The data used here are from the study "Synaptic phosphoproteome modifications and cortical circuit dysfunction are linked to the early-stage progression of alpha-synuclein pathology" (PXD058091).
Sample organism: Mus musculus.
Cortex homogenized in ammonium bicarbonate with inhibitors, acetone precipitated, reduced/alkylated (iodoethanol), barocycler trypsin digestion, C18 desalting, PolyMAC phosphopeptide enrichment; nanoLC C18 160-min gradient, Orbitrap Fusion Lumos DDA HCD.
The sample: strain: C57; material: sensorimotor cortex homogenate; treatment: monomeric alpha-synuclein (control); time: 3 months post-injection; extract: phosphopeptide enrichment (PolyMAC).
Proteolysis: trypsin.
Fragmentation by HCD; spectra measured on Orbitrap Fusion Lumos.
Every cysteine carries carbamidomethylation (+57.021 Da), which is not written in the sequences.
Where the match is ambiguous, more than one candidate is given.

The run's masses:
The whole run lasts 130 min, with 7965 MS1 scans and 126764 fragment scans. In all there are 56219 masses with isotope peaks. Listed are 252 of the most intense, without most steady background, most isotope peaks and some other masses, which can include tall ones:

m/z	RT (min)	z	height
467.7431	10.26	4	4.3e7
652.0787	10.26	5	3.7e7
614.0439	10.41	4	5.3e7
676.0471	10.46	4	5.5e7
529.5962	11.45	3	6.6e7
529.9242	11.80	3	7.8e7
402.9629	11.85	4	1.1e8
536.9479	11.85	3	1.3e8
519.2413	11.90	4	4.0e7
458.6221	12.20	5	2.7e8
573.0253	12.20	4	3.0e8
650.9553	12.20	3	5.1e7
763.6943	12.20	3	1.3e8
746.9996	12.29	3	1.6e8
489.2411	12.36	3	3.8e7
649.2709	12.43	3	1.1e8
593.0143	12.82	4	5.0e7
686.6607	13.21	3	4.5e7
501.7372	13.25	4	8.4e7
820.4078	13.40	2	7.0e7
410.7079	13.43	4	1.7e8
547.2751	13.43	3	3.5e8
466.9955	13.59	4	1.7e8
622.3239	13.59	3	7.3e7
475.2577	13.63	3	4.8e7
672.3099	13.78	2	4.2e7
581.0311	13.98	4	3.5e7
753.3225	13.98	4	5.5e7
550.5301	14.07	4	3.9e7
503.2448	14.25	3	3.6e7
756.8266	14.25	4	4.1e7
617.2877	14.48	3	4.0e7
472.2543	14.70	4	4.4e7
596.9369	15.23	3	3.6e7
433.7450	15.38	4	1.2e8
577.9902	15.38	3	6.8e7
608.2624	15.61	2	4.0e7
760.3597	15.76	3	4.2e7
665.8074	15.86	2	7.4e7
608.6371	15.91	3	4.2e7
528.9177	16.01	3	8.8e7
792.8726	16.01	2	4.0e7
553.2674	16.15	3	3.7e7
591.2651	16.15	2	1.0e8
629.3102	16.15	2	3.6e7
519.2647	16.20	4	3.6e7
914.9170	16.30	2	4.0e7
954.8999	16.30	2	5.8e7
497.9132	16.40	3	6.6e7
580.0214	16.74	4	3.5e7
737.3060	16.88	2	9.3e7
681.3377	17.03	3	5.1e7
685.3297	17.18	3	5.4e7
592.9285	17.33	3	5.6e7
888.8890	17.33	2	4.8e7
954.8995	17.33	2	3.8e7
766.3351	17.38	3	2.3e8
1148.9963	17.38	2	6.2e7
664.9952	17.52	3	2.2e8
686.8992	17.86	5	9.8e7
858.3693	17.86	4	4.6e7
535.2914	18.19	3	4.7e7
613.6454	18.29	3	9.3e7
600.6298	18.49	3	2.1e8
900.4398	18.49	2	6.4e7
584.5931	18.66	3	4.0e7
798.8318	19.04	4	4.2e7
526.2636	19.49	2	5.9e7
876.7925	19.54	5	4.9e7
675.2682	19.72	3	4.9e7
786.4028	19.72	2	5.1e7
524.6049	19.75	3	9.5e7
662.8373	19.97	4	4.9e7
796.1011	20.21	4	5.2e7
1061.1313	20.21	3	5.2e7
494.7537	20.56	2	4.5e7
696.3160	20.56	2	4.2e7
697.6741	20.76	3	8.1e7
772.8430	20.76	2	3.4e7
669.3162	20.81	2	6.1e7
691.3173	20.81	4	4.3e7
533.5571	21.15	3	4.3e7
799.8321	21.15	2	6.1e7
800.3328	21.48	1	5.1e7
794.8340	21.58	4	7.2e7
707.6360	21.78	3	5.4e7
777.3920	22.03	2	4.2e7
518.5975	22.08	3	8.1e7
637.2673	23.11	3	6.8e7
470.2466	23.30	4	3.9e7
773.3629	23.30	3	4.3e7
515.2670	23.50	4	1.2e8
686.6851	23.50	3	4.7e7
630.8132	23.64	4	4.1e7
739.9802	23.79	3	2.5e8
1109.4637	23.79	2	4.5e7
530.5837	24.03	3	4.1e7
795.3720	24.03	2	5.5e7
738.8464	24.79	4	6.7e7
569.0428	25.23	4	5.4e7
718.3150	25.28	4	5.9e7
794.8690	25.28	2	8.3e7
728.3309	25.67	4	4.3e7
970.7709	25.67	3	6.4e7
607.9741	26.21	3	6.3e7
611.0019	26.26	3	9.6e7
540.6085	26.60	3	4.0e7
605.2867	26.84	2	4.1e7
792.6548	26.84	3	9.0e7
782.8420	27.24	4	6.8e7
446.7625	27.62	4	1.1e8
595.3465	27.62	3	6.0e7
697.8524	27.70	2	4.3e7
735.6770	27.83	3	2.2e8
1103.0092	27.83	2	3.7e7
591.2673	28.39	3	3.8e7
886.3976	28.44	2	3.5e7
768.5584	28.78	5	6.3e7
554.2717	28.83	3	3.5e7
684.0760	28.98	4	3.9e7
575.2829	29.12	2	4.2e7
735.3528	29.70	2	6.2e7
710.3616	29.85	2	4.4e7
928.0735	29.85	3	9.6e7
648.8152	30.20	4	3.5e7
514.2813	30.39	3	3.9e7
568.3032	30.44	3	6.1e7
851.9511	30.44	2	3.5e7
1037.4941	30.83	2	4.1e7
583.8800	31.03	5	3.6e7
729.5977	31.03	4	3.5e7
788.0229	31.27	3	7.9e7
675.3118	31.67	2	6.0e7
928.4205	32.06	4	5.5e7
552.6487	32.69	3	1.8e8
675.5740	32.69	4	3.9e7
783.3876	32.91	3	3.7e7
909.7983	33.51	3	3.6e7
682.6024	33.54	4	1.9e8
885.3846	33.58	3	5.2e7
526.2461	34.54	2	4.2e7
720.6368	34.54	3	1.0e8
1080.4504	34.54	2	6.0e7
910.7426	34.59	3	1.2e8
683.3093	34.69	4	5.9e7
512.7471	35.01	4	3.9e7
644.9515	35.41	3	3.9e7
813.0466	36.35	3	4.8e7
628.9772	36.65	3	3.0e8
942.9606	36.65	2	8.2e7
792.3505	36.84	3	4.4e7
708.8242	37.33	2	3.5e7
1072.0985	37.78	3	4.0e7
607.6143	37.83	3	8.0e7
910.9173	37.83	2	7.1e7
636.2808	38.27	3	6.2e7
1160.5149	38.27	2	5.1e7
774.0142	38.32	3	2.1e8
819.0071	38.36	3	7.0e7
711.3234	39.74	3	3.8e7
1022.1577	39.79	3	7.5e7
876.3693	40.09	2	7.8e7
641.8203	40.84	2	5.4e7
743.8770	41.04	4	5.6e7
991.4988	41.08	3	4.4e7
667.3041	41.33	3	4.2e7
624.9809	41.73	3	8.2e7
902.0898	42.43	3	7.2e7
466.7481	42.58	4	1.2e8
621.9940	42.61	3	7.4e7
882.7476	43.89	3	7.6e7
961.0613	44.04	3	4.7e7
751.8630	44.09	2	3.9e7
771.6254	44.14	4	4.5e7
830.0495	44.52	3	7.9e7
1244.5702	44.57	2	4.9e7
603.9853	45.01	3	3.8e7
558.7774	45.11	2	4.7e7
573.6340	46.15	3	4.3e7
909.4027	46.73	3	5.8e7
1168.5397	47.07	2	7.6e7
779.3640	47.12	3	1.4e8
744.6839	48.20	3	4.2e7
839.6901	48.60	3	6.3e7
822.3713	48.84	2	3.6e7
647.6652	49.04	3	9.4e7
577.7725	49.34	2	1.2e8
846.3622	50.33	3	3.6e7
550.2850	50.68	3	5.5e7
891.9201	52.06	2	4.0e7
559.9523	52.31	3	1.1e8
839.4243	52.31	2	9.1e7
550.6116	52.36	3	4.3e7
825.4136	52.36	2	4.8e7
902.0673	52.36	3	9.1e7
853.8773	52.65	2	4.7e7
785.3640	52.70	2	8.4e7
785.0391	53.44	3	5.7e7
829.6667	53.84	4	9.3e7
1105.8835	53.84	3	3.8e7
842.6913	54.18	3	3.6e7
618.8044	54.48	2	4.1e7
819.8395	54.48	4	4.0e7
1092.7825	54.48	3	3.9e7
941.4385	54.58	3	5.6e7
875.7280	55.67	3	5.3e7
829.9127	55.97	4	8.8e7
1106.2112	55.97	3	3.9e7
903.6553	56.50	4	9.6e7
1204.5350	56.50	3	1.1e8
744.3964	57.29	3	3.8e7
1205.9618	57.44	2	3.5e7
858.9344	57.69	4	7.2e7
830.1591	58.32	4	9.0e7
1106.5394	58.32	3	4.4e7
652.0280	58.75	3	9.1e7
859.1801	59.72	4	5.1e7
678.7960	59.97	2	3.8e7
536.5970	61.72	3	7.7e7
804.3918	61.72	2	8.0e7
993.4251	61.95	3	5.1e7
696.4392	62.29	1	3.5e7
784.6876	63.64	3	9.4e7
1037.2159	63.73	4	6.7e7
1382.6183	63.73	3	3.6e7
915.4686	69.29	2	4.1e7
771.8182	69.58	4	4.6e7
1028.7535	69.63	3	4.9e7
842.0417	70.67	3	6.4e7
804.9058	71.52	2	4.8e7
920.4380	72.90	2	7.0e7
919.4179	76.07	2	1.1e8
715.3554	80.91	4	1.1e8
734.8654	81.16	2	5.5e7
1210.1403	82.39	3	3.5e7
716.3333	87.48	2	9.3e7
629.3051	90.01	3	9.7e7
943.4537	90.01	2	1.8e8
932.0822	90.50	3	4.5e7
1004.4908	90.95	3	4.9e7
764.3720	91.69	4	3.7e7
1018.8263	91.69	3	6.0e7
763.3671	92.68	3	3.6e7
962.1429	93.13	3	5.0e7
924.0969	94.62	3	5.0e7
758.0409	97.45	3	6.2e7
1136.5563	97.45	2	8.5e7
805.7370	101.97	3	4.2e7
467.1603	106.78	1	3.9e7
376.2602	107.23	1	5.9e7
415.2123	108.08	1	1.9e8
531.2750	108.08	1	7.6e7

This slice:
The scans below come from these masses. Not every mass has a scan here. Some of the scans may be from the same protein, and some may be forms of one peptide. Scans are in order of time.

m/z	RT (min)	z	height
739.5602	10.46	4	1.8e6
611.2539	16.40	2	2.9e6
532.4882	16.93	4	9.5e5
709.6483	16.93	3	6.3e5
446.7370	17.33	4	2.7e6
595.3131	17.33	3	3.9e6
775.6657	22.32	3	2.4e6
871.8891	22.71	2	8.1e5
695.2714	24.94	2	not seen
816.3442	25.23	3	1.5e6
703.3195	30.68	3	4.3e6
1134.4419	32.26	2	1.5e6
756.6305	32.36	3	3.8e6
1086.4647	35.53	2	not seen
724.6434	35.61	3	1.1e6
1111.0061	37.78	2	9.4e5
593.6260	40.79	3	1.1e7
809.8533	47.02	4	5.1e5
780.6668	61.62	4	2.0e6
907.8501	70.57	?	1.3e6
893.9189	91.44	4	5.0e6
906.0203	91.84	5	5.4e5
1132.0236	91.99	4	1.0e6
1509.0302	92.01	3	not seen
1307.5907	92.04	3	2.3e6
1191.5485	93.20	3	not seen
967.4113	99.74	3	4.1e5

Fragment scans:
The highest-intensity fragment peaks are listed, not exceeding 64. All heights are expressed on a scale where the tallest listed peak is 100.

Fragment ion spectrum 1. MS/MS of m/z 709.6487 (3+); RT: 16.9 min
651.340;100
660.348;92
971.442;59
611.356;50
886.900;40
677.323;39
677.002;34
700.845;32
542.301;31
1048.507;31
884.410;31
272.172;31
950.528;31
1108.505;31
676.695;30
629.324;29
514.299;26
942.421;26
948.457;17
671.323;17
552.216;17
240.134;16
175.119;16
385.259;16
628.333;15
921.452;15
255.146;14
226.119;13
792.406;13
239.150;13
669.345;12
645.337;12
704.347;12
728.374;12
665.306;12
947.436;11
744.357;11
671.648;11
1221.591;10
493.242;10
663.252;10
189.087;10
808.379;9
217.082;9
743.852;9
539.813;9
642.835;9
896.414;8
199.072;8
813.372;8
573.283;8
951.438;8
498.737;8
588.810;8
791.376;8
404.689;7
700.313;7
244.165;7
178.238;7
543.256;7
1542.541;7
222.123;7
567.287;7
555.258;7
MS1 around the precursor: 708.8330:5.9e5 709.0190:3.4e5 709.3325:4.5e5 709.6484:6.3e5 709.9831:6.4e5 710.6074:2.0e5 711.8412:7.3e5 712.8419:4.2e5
What it could be:
#1 KQGGGDHQIHSAS[+79.9663]DDEIPR | 0.98
From: BTB/POZ domain-containing protein 8 (Btbd8, D3YUB6)
Explained peaks: y9-H3PO4 971.442 | y17-H3PO4++ 886.900 | y8-H3PO4 884.410 | y2 272.172 | y10-H3PO4 1108.505 | y5 629.324 | y4 514.299 | b2-NH3 240.134 | y1 175.119 | y3 385.259 | b9 921.452 | y2-NH3 255.146 | b2-H2O 239.150 | y6 744.357 | y11-H3PO4 1221.591 | b8 808.379 | y13-H3PO4++ 743.852 | y7-H3PO4 813.372 | b11++ 573.283 | b8++ 404.689 | b6 543.256

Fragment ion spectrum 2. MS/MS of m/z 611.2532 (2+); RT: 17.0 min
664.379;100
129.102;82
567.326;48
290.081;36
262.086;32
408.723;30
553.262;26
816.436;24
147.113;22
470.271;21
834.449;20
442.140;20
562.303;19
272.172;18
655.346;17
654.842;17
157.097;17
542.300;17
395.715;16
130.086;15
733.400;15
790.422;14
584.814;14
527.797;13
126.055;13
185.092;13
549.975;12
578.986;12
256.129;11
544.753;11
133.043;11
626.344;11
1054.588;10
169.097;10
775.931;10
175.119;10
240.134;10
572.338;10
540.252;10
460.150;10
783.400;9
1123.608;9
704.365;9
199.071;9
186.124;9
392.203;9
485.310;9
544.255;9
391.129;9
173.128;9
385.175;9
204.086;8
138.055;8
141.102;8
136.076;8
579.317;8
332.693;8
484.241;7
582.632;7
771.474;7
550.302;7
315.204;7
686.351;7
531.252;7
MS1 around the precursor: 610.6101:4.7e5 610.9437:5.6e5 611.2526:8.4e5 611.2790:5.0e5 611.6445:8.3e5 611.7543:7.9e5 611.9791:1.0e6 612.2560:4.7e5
What it could be:
#1 CETS[+79.9663]PPPTPR | 0.99
From: Liprin-alpha-2 (Ppfia2, Q8BSS9)
Explained peaks: y6 664.379 | y5 567.326 | b2 290.081 | a2 262.086 | y4 470.271 | y8-H3PO4 834.449 | y2 272.172 | y7-H3PO4 733.400 | a1 133.043 | y1 175.119 | b4-H3PO4 460.150 | b3 391.129 | y6++ 332.693 | y5-NH3 550.302

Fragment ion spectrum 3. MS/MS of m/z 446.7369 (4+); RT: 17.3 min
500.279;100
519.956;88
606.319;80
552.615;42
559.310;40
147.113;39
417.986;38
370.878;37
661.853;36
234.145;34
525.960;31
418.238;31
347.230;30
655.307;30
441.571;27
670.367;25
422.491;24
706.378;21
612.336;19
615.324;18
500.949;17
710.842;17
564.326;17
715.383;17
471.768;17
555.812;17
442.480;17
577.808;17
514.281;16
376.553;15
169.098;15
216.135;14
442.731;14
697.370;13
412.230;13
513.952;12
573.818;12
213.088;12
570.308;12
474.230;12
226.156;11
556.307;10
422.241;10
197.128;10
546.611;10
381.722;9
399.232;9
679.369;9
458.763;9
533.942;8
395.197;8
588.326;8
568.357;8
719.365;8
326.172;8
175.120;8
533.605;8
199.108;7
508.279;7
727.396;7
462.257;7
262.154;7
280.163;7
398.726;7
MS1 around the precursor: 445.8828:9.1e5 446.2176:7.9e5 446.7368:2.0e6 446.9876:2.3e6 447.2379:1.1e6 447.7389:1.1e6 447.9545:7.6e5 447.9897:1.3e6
What it could be:
#1 KGPTRPPRPGT[+79.9663]PDLSK | 0.90
#2 KGPT[+79.9663]RPPRPGTPDLSK | 0.10
Localization is not certain.
From: WD repeat-containing protein 7 (Wdr7, Q920I9)
Explained peaks, assuming the first: y15+++ 552.615 | y5 559.310 | y1 147.113 | y2 234.145 | y3 347.230 | b13-H3PO4++ 670.367 | b13-NH3++ 710.842 | b11-H3PO4++ 564.326 | precursor-NH3++++ 442.480 | b2-NH3 169.098 | y2-H2O 216.135 | precursor-NH3++++ isotope 442.731 | int. GPTR 412.230 | y11-H3PO4++ 573.818 | precursor-H3PO4++++ 422.241 | b15+++ 546.611 | y14+++ isotope 533.942 | int. PDL 326.172 | y14+++ 533.605 | y4 462.257 | b5-NH3++ 262.154

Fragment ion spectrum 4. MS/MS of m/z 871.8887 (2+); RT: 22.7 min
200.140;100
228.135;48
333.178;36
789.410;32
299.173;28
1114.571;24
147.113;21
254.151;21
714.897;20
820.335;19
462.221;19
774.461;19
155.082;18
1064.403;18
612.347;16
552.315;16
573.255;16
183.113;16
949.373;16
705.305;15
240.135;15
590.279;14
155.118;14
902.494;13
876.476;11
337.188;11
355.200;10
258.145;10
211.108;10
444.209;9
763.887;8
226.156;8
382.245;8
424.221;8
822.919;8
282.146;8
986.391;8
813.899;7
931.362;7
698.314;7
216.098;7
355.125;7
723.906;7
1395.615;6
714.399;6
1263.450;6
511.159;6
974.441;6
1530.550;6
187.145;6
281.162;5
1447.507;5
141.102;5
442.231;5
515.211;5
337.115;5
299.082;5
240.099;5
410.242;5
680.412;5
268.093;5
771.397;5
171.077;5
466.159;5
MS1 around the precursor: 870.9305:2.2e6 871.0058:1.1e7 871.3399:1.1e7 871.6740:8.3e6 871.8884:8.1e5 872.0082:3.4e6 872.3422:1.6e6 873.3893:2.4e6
What it could be:
#1 LT[+79.9663]SSCPDLPSQSDKK | 0.40
#2 LTS[+79.9663]SCPDLPSQSDKK | 0.20
#3 LTSS[+79.9663]CPDLPSQSDKK | 0.20
Localization is not certain.
From: Syntaxin-17 (Stx17, Q9D0I4)
Explained peaks, assuming the first: y7 789.410 | y10 1114.571 | y1 147.113 | y8 902.494 | y7-H2O 771.397

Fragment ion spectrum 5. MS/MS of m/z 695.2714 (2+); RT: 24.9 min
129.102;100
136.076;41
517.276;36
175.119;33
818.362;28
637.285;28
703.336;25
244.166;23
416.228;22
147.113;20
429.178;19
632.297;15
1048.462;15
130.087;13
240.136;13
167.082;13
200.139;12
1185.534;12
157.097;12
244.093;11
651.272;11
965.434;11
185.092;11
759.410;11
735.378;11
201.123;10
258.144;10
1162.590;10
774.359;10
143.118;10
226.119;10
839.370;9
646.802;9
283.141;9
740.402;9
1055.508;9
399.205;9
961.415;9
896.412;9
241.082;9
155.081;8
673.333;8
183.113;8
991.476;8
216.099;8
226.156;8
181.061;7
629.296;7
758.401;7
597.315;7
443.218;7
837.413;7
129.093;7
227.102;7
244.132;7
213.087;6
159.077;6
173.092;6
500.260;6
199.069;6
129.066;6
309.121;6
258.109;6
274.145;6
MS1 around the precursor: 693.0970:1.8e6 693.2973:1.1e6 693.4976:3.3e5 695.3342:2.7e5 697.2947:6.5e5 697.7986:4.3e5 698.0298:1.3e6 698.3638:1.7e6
What it could be:
#1 QDT[+79.9663]FDADTPGSR | 0.99
From: Voltage-dependent L-type calcium channel subunit beta-1 (Cacnb1, Q8R3Z5)
Explained peaks: y5 517.276 | y1 175.119 | y8 818.362 | y7 703.336 | y4 416.228 | y6 632.297 | y10-H3PO4 1048.462 | b2 244.093 | y9 965.434 | a2 216.099

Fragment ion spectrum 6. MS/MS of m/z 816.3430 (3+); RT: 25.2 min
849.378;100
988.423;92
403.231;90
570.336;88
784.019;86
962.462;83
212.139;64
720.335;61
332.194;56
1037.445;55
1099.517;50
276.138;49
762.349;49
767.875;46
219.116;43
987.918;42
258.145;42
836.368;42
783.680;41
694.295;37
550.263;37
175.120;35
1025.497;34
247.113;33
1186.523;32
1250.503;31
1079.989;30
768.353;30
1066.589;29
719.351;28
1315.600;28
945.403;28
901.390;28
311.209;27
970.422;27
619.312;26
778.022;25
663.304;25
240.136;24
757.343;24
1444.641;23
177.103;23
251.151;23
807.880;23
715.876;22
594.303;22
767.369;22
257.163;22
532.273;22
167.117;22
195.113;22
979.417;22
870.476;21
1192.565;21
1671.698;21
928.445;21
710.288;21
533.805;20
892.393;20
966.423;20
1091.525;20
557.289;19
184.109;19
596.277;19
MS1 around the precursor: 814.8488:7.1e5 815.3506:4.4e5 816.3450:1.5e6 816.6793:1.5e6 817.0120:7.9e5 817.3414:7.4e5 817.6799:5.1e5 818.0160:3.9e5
What it could be:
#1 KM[+15.9949]VSSEGS[+79.9663]TESEHLEGMEAGQK | 0.60
#2 KM[+15.9949]VSSEGST[+79.9663]ESEHLEGMEAGQK | 0.25
#3 KM[+15.9949]VSS[+79.9663]EGSTESEHLEGMEAGQK | 0.05
Localization is not certain.
From: Liprin-alpha-2 (Ppfia2, Q8BSS9)
Explained peaks, assuming the first: y8 849.378 | y19-H3PO4++ isotope 988.423 | y4 403.231 | precursor-H3PO4+++ isotope 784.019 | y9 962.462 | b2-CH4SO 212.139 | y7 720.335 | y3 332.194 | y20-H3PO4++ 1037.445 | y10 1099.517 | b2 276.138 | int. M[+15.9949]V-CO 219.116 | y19-H3PO4++ 987.918 | y2-NH3 258.145 | y16-H3PO4++ 836.368 | precursor-H3PO4+++ 783.680 | b13-H3PO4++ 694.295 | y10++ 550.263 | int. M[+15.9949]V 247.113 | y12 1315.600 | b3-CH4SO 311.209 | y13 1444.641 | int. HL 251.151 | y2-H2O 257.163 | y5 532.273

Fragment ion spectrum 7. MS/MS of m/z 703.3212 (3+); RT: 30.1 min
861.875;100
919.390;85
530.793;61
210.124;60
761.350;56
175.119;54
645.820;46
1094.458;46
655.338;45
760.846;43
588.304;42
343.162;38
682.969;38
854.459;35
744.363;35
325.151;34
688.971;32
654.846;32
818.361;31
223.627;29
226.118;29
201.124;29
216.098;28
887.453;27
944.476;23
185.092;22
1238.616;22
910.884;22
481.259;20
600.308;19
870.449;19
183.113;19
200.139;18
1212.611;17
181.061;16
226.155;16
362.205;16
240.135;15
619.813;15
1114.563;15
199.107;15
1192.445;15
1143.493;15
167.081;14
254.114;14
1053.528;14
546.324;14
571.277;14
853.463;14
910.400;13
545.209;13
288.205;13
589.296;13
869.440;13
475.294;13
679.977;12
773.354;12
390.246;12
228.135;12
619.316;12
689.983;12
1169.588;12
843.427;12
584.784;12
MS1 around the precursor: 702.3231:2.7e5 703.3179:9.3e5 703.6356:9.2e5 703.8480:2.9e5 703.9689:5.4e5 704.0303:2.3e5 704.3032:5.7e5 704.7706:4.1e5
What it could be:
#1 M[+15.9949]GPSSSPIPSPS[+79.9663]PSPTDSKR | 0.45
#2 M[+15.9949]GPSSSPIPS[+79.9663]PSPSPTDSKR | 0.20
#3 M[+15.9949]GPSSSPIPSPSPS[+79.9663]PTDSKR | 0.15
#4 M[+15.9949]GPSSSPIPSPSPSPT[+79.9663]DSKR | 0.05
Localization is not certain.
From: Protein kinase C gamma type (Prkcg, P63318)
Explained peaks, assuming the first: y1 175.119 | y5-H2O 588.304 | b4-CH4SO 325.151 | y8 887.453 | y8-NH3 870.449 | y12-H3PO4++ isotope 619.813 | y10-H3PO4 1053.528 | b6-H2O 545.209 | y5-NH3 589.296 | y8-H2O 869.440 | b8 773.354 | y3 390.246 | y12-H3PO4++ 619.316

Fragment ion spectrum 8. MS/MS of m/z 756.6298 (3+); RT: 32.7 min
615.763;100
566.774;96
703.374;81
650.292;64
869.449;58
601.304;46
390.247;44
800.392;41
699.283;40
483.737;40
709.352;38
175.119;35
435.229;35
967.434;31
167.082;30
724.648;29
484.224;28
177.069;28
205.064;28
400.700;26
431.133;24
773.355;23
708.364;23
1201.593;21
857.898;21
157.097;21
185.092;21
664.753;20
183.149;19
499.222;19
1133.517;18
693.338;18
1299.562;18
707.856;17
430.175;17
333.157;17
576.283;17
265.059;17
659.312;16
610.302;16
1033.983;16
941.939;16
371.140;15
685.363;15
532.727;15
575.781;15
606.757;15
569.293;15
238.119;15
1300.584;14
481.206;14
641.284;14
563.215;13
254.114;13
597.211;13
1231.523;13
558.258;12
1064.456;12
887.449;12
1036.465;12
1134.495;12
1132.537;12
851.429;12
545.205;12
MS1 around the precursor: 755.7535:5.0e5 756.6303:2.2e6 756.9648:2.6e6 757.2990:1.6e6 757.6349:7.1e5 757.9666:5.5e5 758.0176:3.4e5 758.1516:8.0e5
What it could be:
#1 M[+15.9949]GPSSSPIPS[+79.9663]PS[+79.9663]PS[+79.9663]PTDSKR | 0.85
From: Protein kinase C gamma type (Prkcg, P63318)
Explained peaks: y6 703.374 | y8-H3PO4 869.449 | y3 390.247 | y12-H3PO4++ 699.283 | b8-CH4SO 709.352 | y1 175.119 | y8-H3PO4++ 435.229 | y8 967.434 | y8++ 484.224 | a2 177.069 | b2 205.064 | b8 773.355 | y10-H3PO4 1133.517 | b4-H2O 371.140 | y6-H2O 685.363 | int. PSSSPI 569.293 | b3-CH4SO 238.119 | b6 563.215 | b11-H3PO4 1036.465 | b6-H2O 545.205

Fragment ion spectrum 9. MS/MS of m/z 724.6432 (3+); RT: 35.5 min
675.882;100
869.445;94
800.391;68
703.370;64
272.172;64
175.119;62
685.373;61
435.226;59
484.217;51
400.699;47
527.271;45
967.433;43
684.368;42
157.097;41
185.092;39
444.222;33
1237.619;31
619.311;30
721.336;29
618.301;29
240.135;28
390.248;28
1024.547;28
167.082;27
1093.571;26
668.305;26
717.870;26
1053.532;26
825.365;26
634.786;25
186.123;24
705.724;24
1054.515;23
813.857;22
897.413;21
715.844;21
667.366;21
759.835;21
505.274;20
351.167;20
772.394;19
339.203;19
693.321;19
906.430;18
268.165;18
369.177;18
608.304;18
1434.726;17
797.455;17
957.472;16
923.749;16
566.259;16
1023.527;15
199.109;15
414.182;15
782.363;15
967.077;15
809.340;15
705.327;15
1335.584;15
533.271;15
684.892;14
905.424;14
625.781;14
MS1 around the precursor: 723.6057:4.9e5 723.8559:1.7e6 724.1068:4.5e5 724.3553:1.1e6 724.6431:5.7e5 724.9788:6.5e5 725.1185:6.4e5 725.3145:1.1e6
What it could be:
#1 MGPSSS[+79.9663]PIPSPSPS[+79.9663]PTDSKR | 0.40
#2 MGPS[+79.9663]SSPIPSPSPS[+79.9663]PTDSKR | 0.20
#3 MGPSS[+79.9663]SPIPSPSPS[+79.9663]PTDSKR | 0.20
Localization is not certain.
From: Protein kinase C gamma type (Prkcg, P63318)
Explained peaks, assuming the first: y8-H3PO4 869.445 | y6 703.370 | y1 175.119 | y6-H2O 685.373 | y8-H3PO4++ 435.226 | y8++ 484.217 | y10-H3PO4++ 527.271 | y8 967.433 | y12-H3PO4 1237.619 | y12-H3PO4++ 619.311 | y3 390.248 | y12++ 668.305 | y10-H3PO4 1053.532 | y13-H2O++ 715.844 | y4 505.274 | y7-H3PO4 772.394 | int. PSPS 369.177 | y12 1335.584

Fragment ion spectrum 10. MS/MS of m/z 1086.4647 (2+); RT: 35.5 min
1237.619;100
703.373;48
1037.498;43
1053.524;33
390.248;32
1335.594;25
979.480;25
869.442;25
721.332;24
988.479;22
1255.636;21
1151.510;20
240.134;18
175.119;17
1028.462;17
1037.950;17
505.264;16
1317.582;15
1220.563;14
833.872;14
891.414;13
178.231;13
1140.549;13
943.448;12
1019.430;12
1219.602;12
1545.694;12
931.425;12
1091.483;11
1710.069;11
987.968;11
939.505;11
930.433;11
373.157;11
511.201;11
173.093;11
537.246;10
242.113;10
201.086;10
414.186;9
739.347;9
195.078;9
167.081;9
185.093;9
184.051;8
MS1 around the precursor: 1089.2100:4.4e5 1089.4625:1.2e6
Relative to scan 8, this peptide measures about 95.95 Da lighter. The peaks in common include scan 8's y1, y3 and y6.
What it could be:
#1 MGPSSS[+79.9663]PIPSPSPS[+79.9663]PTDSKR | 0.50
#2 MGPSS[+79.9663]SPIPSPSPS[+79.9663]PTDSKR | 0.40
#3 MGPS[+79.9663]SSPIPSPSPS[+79.9663]PTDSKR | 0.05
Localization is not certain.
From: Protein kinase C gamma type (Prkcg, P63318)
Explained peaks, assuming the first: y12-H3PO4 1237.619 | y6 703.373 | y10-H3PO4 1053.524 | y3 390.248 | y12 1335.594 | y8-H3PO4 869.442 | y10 1151.510 | y1 175.119 | y12-H2O 1317.582 | b4 373.157 | int. GPS 242.113 | b8-H3PO4 739.347 | int. PS-H2O 167.081 | int. PS 185.093

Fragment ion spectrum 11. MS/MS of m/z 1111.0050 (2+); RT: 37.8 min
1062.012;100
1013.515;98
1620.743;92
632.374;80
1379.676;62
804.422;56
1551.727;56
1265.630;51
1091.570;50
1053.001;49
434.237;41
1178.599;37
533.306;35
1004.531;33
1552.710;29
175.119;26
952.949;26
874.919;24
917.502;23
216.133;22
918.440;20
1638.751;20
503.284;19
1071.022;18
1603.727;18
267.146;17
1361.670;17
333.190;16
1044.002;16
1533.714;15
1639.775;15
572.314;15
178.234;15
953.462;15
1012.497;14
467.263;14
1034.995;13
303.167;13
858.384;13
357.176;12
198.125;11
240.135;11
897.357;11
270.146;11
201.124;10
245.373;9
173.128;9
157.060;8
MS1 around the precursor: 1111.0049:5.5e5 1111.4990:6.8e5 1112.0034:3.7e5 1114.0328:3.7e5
What it could be:
#1 LSSSKS[+79.9663]GDNSSSSLGDVVTGTR | 0.90
#2 LSSS[+79.9663]KSGDNSSSSLGDVVTGTR | 0.05
Localization is not certain.
From: Voltage-dependent L-type calcium channel subunit beta-1 (Cacnb1, Q8R3Z5)
Explained peaks, assuming the first: precursor-H3PO4++ 1062.012 | y17-H3PO4 1620.743 | y6 632.374 | y14 1379.676 | y8 804.422 | y16 1551.727 | y13 1265.630 | y11 1091.570 | y4 434.237 | y12 1178.599 | y5 533.306 | y10 1004.531 | y1 175.119 | y18-H3PO4++ 874.919 | y9 917.502 | int. SK 216.133 | y19-H3PO4++ 918.440 | b5 503.284 | y14-H2O 1361.670 | y3 333.190 | y16-H2O 1533.714 | int. SSK 303.167 | b4-H2O 357.176 | int. SK-H2O 198.125 | b3-H2O 270.146 | b2 201.124 | a2 173.128

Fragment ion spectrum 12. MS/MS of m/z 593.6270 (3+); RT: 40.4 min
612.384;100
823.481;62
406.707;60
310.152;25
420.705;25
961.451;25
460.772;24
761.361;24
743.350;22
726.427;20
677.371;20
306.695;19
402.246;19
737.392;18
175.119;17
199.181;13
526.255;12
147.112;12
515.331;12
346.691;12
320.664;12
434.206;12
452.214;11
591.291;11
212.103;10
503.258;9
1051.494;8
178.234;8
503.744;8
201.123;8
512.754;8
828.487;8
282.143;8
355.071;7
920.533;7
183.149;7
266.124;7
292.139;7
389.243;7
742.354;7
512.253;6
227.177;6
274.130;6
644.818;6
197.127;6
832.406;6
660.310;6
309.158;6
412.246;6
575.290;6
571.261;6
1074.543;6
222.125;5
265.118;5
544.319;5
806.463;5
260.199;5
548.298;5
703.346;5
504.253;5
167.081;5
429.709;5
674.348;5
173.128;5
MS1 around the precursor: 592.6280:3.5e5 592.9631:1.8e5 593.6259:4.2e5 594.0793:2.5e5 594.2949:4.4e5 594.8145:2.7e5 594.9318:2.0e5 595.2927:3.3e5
What it could be:
#1 ATHPPSS[+79.9663]TPPNPLLNR | 0.45
#2 ATHPPSST[+79.9663]PPNPLLNR | 0.45
#3 ATHPPS[+79.9663]STPPNPLLNR | 0.05
Localization is not certain.
From: Voltage-dependent L-type calcium channel subunit beta-1 (Cacnb1, Q8R3Z5)
Explained peaks, assuming the first: y5 612.384 | y7 823.481 | b3 310.152 | y8++ 460.772 | b8-H3PO4 761.361 | y6 726.427 | y5++ 306.695 | y3 402.246 | y1 175.119 | int. LL-CO 199.181 | y4 515.331 | b6 591.291 | int. PN 212.103 | int. PPS 282.143 | y8 920.533 | b3-H2O 292.139 | int. LL 227.177 | b7-H3PO4 660.310 | int. PPN 309.158 | y7++ 412.246 | y7-NH3 806.463 | b5 504.253 | b9-H3PO4++ 429.709

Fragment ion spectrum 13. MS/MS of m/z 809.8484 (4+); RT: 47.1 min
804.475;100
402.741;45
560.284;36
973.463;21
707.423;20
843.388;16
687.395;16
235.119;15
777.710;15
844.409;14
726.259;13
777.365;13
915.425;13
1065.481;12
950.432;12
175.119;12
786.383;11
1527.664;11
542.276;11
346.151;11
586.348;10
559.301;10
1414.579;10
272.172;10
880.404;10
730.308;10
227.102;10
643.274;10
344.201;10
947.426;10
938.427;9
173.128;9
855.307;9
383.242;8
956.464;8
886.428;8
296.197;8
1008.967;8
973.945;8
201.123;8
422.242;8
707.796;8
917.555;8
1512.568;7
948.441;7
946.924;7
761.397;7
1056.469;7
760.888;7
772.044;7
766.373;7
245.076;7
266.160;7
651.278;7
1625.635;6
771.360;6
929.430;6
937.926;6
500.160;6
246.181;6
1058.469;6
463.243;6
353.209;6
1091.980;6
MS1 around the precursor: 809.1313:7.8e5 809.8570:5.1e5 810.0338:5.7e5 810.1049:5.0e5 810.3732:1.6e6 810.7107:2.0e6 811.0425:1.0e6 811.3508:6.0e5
What it could be:
#1 STHSSTELLAS[+79.9663]MGSVDETKEN[+0.9840]GSVEDKCR isolated at M+1 | 0.55
From: BTB/POZ domain-containing protein 8 (Btbd8, D3YUB6), if the peptide is right
Explained peaks: b8 843.388 | y9 1065.481 | y8 950.432 | y1 175.119 | b7 730.308 | y17-NH3++ 947.426 | b9 956.464 | y17-H2O++ 946.924 | y3 463.243

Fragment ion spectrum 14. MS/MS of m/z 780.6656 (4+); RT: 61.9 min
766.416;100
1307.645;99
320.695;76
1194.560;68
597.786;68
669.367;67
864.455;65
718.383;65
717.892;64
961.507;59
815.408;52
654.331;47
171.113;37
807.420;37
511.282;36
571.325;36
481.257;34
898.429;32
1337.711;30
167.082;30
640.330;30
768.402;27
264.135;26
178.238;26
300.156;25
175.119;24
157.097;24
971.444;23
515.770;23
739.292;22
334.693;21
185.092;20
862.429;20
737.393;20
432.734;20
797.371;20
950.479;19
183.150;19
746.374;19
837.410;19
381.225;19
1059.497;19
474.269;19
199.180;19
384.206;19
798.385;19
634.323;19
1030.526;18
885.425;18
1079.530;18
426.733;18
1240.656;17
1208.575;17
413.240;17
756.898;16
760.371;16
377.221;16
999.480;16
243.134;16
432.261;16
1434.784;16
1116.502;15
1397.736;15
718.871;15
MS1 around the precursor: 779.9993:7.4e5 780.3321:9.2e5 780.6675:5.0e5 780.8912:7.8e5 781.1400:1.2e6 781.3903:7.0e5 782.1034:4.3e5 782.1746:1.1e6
What it could be:
#1 EIEVRNASLDLPYEYLRPSLVENSVTI | 0.60
From: Polyunsaturated fatty acid (12S)/(13S)-lipoxygenase, epidermal-type (Alox12e, P55249), if the peptide is right
Explained peaks: b12++ 669.367 | y9 961.507 | b14++ 815.408 | b12 1337.711 | y13-NH3++ 737.393 | b11 1240.656 | b2 243.134

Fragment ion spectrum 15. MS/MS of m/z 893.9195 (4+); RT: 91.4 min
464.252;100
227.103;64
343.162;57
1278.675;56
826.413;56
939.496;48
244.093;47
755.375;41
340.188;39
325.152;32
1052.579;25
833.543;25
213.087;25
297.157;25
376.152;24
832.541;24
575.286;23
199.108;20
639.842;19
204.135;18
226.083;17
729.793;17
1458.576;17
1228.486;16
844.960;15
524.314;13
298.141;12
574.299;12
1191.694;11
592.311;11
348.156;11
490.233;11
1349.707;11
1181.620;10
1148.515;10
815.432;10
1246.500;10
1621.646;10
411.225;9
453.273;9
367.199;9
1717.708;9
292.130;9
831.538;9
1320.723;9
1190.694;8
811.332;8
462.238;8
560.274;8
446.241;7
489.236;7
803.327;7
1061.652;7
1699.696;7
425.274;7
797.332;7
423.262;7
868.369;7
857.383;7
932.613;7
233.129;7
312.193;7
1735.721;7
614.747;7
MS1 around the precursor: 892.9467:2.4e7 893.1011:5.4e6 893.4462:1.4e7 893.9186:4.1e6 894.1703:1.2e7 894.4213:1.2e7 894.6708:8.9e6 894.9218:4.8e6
What it could be:
#1 ENVFPGS[+79.9663]TTRTFCGTPDYIAPEIIAYQPYGK | 0.35
#2 ENVFPGST[+79.9663]TRTFCGTPDYIAPEIIAYQPYGK | 0.15
#3 ENVFPGSTT[+79.9663]RTFCGTPDYIAPEIIAYQPYGK | 0.15
#4 ENVFPGSTTRT[+79.9663]FCGTPDYIAPEIIAYQPYGK | 0.15
Localization is not certain.
From: Protein kinase C gamma type (Prkcg, P63318), if the peptide is right
Explained peaks, assuming the first: y4 464.252 | int. PE 227.103 | b3 343.162 | y11 1278.675 | y7 826.413 | y8 939.496 | b2 244.093 | y6 755.375 | int. PEI 340.188 | b3-H2O 325.152 | y9 1052.579 | int. PD 213.087 | int. PDY 376.152 | y5-NH3 575.286 | int. TP 199.108 | y11++ 639.842 | y2 204.135 | b2-H2O 226.083 | int. PEIIA 524.314 | int. APE 298.141 | y5 592.311 | b4 490.233 | y12 1349.707 | y10 1181.620 | int. IAPE 411.225 | int. PEII 453.273 | y3 367.199 | b15-H2O 1717.708 | int. YQ 292.130 | a4 462.238 | int. PDYIA 560.274 | y4-H2O 446.241 | int. PDYI 489.236 | b15++ 868.369 | b15 1735.721

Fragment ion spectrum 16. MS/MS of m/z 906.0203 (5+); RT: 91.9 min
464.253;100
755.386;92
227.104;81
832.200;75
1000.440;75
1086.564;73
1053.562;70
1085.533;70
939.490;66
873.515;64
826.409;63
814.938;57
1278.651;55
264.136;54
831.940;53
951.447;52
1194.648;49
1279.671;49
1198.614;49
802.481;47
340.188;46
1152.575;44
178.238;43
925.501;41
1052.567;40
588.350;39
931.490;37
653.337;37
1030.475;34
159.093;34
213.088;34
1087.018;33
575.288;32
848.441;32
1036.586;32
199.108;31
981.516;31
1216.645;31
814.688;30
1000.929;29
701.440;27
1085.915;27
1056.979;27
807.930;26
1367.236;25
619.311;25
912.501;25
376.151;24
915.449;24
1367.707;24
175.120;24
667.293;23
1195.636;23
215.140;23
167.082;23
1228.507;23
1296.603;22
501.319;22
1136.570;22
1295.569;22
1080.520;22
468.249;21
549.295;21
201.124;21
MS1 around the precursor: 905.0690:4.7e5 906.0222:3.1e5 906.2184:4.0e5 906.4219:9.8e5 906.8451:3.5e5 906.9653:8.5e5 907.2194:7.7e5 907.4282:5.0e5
What it could be:
#1 ITDFGMCKENVFPGSTTRTFCGTPDY[+79.9663]IAPEIIAYQPYGK isolated at M+1 | 0.35
#2 ITDFGMCKENVFPGSTTRTFCGT[+79.9663]PDYIAPEIIAYQPYGK isolated at M+1 | 0.10
#3 ITDFGMCKENVFPGS[+79.9663]TTRTFCGTPDYIAPEIIAYQPYGK isolated at M+1 | 0.05
Localization is not certain.
From: Protein kinase C gamma type (Prkcg, P63318), if the peptide is right
Explained peaks, assuming the first: y4 464.253 | y6 755.386 | y9 isotope 1053.562 | y8 939.490 | y7 826.409 | y11 1278.651 | y9 1052.567 | y5-NH3 575.288 | b2 215.140 | b11 1295.569

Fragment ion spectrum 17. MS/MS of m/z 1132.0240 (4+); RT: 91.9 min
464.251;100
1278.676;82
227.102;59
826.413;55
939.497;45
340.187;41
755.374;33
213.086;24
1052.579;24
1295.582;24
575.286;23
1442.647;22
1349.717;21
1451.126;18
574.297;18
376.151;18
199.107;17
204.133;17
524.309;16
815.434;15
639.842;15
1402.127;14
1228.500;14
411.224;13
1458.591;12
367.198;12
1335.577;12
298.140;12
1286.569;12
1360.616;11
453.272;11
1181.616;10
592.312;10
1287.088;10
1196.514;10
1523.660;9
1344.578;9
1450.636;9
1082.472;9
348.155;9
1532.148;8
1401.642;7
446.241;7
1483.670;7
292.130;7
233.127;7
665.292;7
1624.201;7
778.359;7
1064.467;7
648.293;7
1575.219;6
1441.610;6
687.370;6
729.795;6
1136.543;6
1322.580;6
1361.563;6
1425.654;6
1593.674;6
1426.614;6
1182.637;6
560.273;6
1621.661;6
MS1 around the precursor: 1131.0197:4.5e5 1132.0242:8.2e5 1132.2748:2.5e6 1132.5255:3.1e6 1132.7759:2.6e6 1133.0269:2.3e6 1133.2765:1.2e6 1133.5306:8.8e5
What it could be:
#1 ITDFGMCKENVFPGS[+79.9663]TTRTFCGTPDYIAPEIIAYQPYGK | 0.30
#2 ITDFGMCKENVFPGSTTRTFCGT[+79.9663]PDYIAPEIIAYQPYGK | 0.20
#3 ITDFGMCKENVFPGST[+79.9663]TRTFCGTPDYIAPEIIAYQPYGK | 0.15
#4 ITDFGMCKENVFPGSTT[+79.9663]RTFCGTPDYIAPEIIAYQPYGK | 0.15
Localization is not certain.
From: Protein kinase C gamma type (Prkcg, P63318)
Explained peaks, assuming the first: y4 464.251 | y11 1278.676 | int. PE 227.102 | y7 826.413 | y8 939.497 | int. PEI 340.187 | y6 755.374 | int. PD 213.086 | y9 1052.579 | b11 1295.582 | y5-NH3 575.286 | b12 1442.647 | y12 1349.717 | int. PDY 376.151 | int. TP 199.107 | y2 204.133 | int. PEIIA 524.309 | y11++ 639.842 | int. IAPE 411.224 | y3 367.198 | b23-H2O++ 1335.577 | int. APE 298.140 | int. PEII 453.272 | y10 1181.616 | y5 592.312 | b10 1196.514 | b23++ 1344.578 | b9 1082.472 | b26++ 1532.148 | b25-H3PO4++ 1401.642 | y4-H2O 446.241 | int. YQ 292.130 | b6 665.292 | b28++ 1624.201 | b9-H2O 1064.467 | b11++ 648.293 | b28-H3PO4++ 1575.219 | b25-H2O++ 1441.610 | int. PEIIAY 687.370 | b20-H3PO4++ 1136.543 | int. PDYIA 560.273

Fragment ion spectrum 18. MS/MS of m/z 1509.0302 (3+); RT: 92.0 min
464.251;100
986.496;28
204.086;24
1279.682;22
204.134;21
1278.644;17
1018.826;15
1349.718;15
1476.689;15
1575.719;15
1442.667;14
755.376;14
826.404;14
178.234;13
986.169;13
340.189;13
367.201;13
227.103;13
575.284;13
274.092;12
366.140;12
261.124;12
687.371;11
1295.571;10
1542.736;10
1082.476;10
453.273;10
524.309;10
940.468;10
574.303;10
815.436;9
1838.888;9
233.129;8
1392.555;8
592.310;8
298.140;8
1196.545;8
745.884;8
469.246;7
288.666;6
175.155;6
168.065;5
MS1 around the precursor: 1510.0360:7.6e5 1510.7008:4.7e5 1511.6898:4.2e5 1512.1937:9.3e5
What it could be:
#1 ITDFGMCKENVFPGSTTRTFCGT[+79.9663]PDYIAPEIIAYQPYGK | 0.40
#2 ITDFGMCKENVFPGS[+79.9663]TTRTFCGTPDYIAPEIIAYQPYGK | 0.15
#3 ITDFGMCKENVFPGSTTRT[+79.9663]FCGTPDYIAPEIIAYQPYGK | 0.10
#4 ITDFGMCKENVFPGSTT[+79.9663]RTFCGTPDYIAPEIIAYQPYGK | 0.10
Localization is not certain.
From: Protein kinase C gamma type (Prkcg, P63318), if the peptide is right
Explained peaks, assuming the first: y4 464.251 | y2 204.134 | y12 1349.718 | b12 1442.667 | y6 755.376 | y7 826.404 | int. PEI 340.189 | y3 367.201 | y5-NH3 575.284 | int. PEIIAY 687.371 | b11 1295.571 | b9 1082.476 | int. PEII 453.273 | int. PEIIA 524.309 | y5 592.310 | int. APE 298.140

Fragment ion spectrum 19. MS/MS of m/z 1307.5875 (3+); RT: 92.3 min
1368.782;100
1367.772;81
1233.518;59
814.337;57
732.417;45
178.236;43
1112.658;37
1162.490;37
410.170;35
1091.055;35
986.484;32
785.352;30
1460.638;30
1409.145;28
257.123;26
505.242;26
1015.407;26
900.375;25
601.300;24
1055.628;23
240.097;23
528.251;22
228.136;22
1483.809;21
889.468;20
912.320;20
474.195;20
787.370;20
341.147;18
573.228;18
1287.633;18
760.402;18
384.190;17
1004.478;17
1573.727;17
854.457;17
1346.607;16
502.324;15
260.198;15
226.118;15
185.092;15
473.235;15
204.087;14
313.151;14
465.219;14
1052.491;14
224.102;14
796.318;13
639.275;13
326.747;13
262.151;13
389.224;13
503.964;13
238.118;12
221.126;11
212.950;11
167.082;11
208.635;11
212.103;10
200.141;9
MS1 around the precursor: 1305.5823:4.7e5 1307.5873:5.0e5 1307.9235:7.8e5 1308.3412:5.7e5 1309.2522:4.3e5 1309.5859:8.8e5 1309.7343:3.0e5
What it could be:
#1 SEAENVGENSSPCSSGTQQVQGIINLAFDDGAEHESR isolated at M+1 | 0.50
#2 SEAENVGENSSPCSSGTQQVQ[+0.9840]GIINLAFDDGAEHESR | 0.20
#3 SEAENVGENSSPCSSGTQ[+0.9840]QVQGIINLAFDDGAEHESR | 0.05
#4 SEAENVGENSSPCSSGTQQ[+0.9840]VQGIINLAFDDGAEHESR | 0.05
Either deamidation, or the instrument picked a heavier isotope.
From: BTB/POZ domain-containing protein 8 (Btbd8, D3YUB6)
Explained peaks, assuming the first: y11 1233.518 | y10 1162.490 | y7 785.352 | y13 1460.638 | y9 1015.407 | y8 900.375 | y4 528.251 | y14++ 787.370 | y10-NH3++ 573.228 | y14 1573.727 | y12 1346.607 | y5-H2O 639.275 | y2 262.151

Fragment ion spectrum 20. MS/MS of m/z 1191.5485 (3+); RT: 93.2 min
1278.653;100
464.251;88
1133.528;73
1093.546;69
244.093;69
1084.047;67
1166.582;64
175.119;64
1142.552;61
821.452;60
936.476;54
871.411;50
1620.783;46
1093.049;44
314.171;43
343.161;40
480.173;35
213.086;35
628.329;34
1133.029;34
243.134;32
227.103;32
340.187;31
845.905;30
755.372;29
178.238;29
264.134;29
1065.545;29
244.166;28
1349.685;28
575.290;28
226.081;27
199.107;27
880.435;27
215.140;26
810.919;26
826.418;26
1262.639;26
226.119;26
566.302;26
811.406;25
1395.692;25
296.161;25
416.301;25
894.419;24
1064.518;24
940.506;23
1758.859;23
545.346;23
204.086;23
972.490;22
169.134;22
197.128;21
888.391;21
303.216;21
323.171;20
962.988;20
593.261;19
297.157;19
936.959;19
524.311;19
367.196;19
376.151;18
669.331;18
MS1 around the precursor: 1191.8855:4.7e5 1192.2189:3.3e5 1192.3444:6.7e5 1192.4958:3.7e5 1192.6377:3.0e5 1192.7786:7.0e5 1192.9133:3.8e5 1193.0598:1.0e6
What it could be:
#1 ENVFPGSTTRTFCGT[+79.9663]PDYIAPEIIAYQPYGK | 0.35
#2 ENVFPGSTTRTFCGTPDY[+79.9663]IAPEIIAYQPYGK | 0.35
#3 ENVFPGS[+79.9663]TTRTFCGTPDYIAPEIIAYQPYGK | 0.10
Localization is not certain.
From: Protein kinase C gamma type (Prkcg, P63318), if the peptide is right
Explained peaks, assuming the first: y11 1278.653 | y4 464.251 | b2 244.093 | b3 343.161 | int. PEI 340.187 | y6 755.372 | y12 1349.685 | y5-NH3 575.290 | b2-H2O 226.081 | y7 826.418 | int. PEIIA 524.311 | y3 367.196 | int. PDY 376.151 | b12++ 669.331

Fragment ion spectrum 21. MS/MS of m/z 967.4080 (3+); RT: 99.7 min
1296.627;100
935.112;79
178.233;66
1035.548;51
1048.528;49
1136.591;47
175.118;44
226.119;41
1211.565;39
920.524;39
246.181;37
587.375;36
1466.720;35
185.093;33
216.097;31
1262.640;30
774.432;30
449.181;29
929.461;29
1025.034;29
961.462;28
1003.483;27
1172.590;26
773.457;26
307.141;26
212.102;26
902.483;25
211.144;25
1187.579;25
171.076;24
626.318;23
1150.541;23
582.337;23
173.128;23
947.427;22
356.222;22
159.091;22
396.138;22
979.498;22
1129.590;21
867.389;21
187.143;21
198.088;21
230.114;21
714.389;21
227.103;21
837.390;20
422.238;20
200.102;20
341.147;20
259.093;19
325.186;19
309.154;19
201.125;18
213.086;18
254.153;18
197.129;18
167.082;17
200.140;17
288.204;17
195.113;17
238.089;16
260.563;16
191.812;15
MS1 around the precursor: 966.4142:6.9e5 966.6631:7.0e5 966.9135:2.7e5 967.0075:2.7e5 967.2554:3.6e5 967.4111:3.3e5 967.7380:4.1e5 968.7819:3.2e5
What it could be:
#1 QACS[+79.9663]PCSSQSSSSGICTDFWDLLVK | 0.65
#2 QACSPCSS[+79.9663]QSSSSGICTDFWDLLVK | 0.05
#3 QACSPCS[+79.9663]SQSSSSGICTDFWDLLVK | 0.05
Localization is not certain.
From: E3 ubiquitin-protein ligase HUWE1 (Huwe1, Q7TMY8), if the peptide is right
Explained peaks, assuming the first: y10 1296.627 | y8 1035.548 | y9 1136.591 | y7 920.524 | y2 246.181 | y5 587.375 | y12 1466.720 | int. DFW 449.181 | y6 773.457 | immonium W 159.091 | b2 200.102

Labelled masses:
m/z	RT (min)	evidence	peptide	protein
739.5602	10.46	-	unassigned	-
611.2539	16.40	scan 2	CETS[+79.9663]PPPTPR	Ppfia2
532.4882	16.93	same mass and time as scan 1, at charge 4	KQGGGDHQIHSAS[+79.9663]DDEIPR	Btbd8
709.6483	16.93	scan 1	KQGGGDHQIHSAS[+79.9663]DDEIPR	Btbd8
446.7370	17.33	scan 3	KGPTRPPRPGT[+79.9663]PDLSK (site uncertain)	Wdr7
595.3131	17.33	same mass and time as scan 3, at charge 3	KGPTRPPRPGT[+79.9663]PDLSK (site uncertain)	Wdr7
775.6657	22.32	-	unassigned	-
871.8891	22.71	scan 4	LT[+79.9663]SSCPDLPSQSDKK (site uncertain)	Stx17
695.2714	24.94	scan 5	QDT[+79.9663]FDADTPGSR	Cacnb1
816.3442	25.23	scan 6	KM[+15.9949]VSSEGS[+79.9663]TESEHLEGMEAGQK (site uncertain)	Ppfia2
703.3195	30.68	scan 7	M[+15.9949]GPSSSPIPSPS[+79.9663]PSPTDSKR (site uncertain)	Prkcg
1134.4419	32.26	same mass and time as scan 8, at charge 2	M[+15.9949]GPSSSPIPS[+79.9663]PS[+79.9663]PS[+79.9663]PTDSKR	Prkcg
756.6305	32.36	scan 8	M[+15.9949]GPSSSPIPS[+79.9663]PS[+79.9663]PS[+79.9663]PTDSKR	Prkcg
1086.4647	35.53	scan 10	MGPSSS[+79.9663]PIPSPSPS[+79.9663]PTDSKR (site uncertain)	Prkcg
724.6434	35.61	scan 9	MGPSSS[+79.9663]PIPSPSPS[+79.9663]PTDSKR (site uncertain)	Prkcg
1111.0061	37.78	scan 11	LSSSKS[+79.9663]GDNSSSSLGDVVTGTR (site uncertain)	Cacnb1
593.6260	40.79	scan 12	ATHPPSS[+79.9663]TPPNPLLNR (site uncertain)	Cacnb1
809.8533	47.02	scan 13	STHSSTELLAS[+79.9663]MGSVDETKEN[+0.9840]GSVEDKCR isolated at M+1 (uncertain)	Btbd8, if the peptide is right
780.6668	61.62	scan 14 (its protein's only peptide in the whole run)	EIEVRNASLDLPYEYLRPSLVENSVTI (uncertain)	Alox12e, if the peptide is right (rests on one peptide)
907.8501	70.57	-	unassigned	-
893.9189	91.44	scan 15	ENVFPGS[+79.9663]TTRTFCGTPDYIAPEIIAYQPYGK (only a guess)	Prkcg, if the peptide is right
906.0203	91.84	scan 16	ITDFGMCKENVFPGSTTRTFCGTPDY[+79.9663]IAPEIIAYQPYGK isolated at M+1 (only a guess)	Prkcg, if the peptide is right
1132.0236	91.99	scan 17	ITDFGMCKENVFPGS[+79.9663]TTRTFCGTPDYIAPEIIAYQPYGK (site uncertain)	Prkcg
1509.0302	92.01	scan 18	ITDFGMCKENVFPGSTTRTFCGT[+79.9663]PDYIAPEIIAYQPYGK (only a guess)	Prkcg, if the peptide is right
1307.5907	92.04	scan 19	SEAENVGENSSPCSSGTQQVQGIINLAFDDGAEHESR isolated at M+1 (uncertain)	Btbd8
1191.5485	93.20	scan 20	ENVFPGSTTRTFCGT[+79.9663]PDYIAPEIIAYQPYGK (only a guess)	Prkcg, if the peptide is right
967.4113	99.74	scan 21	QACS[+79.9663]PCSSQSSSSGICTDFWDLLVK (uncertain)	Huwe1, if the peptide is right

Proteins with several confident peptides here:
- Scans 1 and 19: 2 peptides of BTB/POZ domain-containing protein 8 (Btbd8, D3YUB6). These scans cover residues 1285-1303 and 1349-1385 of its 1751 residues. Scan 13 may belong here too.
- Scans 2 and 6: 2 peptides of Liprin-alpha-2 (Ppfia2, Q8BSS9). These scans cover residues 229-250 and 771-780 of its 1257 residues.
- Scans 5, 11 and 12: 3 peptides of Voltage-dependent L-type calcium channel subunit beta-1 (Cacnb1, Q8R3Z5). These scans cover residues 181-202, 411-426 and 497-508 of its 597 residues.
- Scans 7, 8, 9, 10 and 17: 2 peptides of Protein kinase C gamma type (Prkcg, P63318). These scans cover residues 317-336 and 496-534 of its 697 residues. Scans 15, 16, 18 and 20 may belong here too.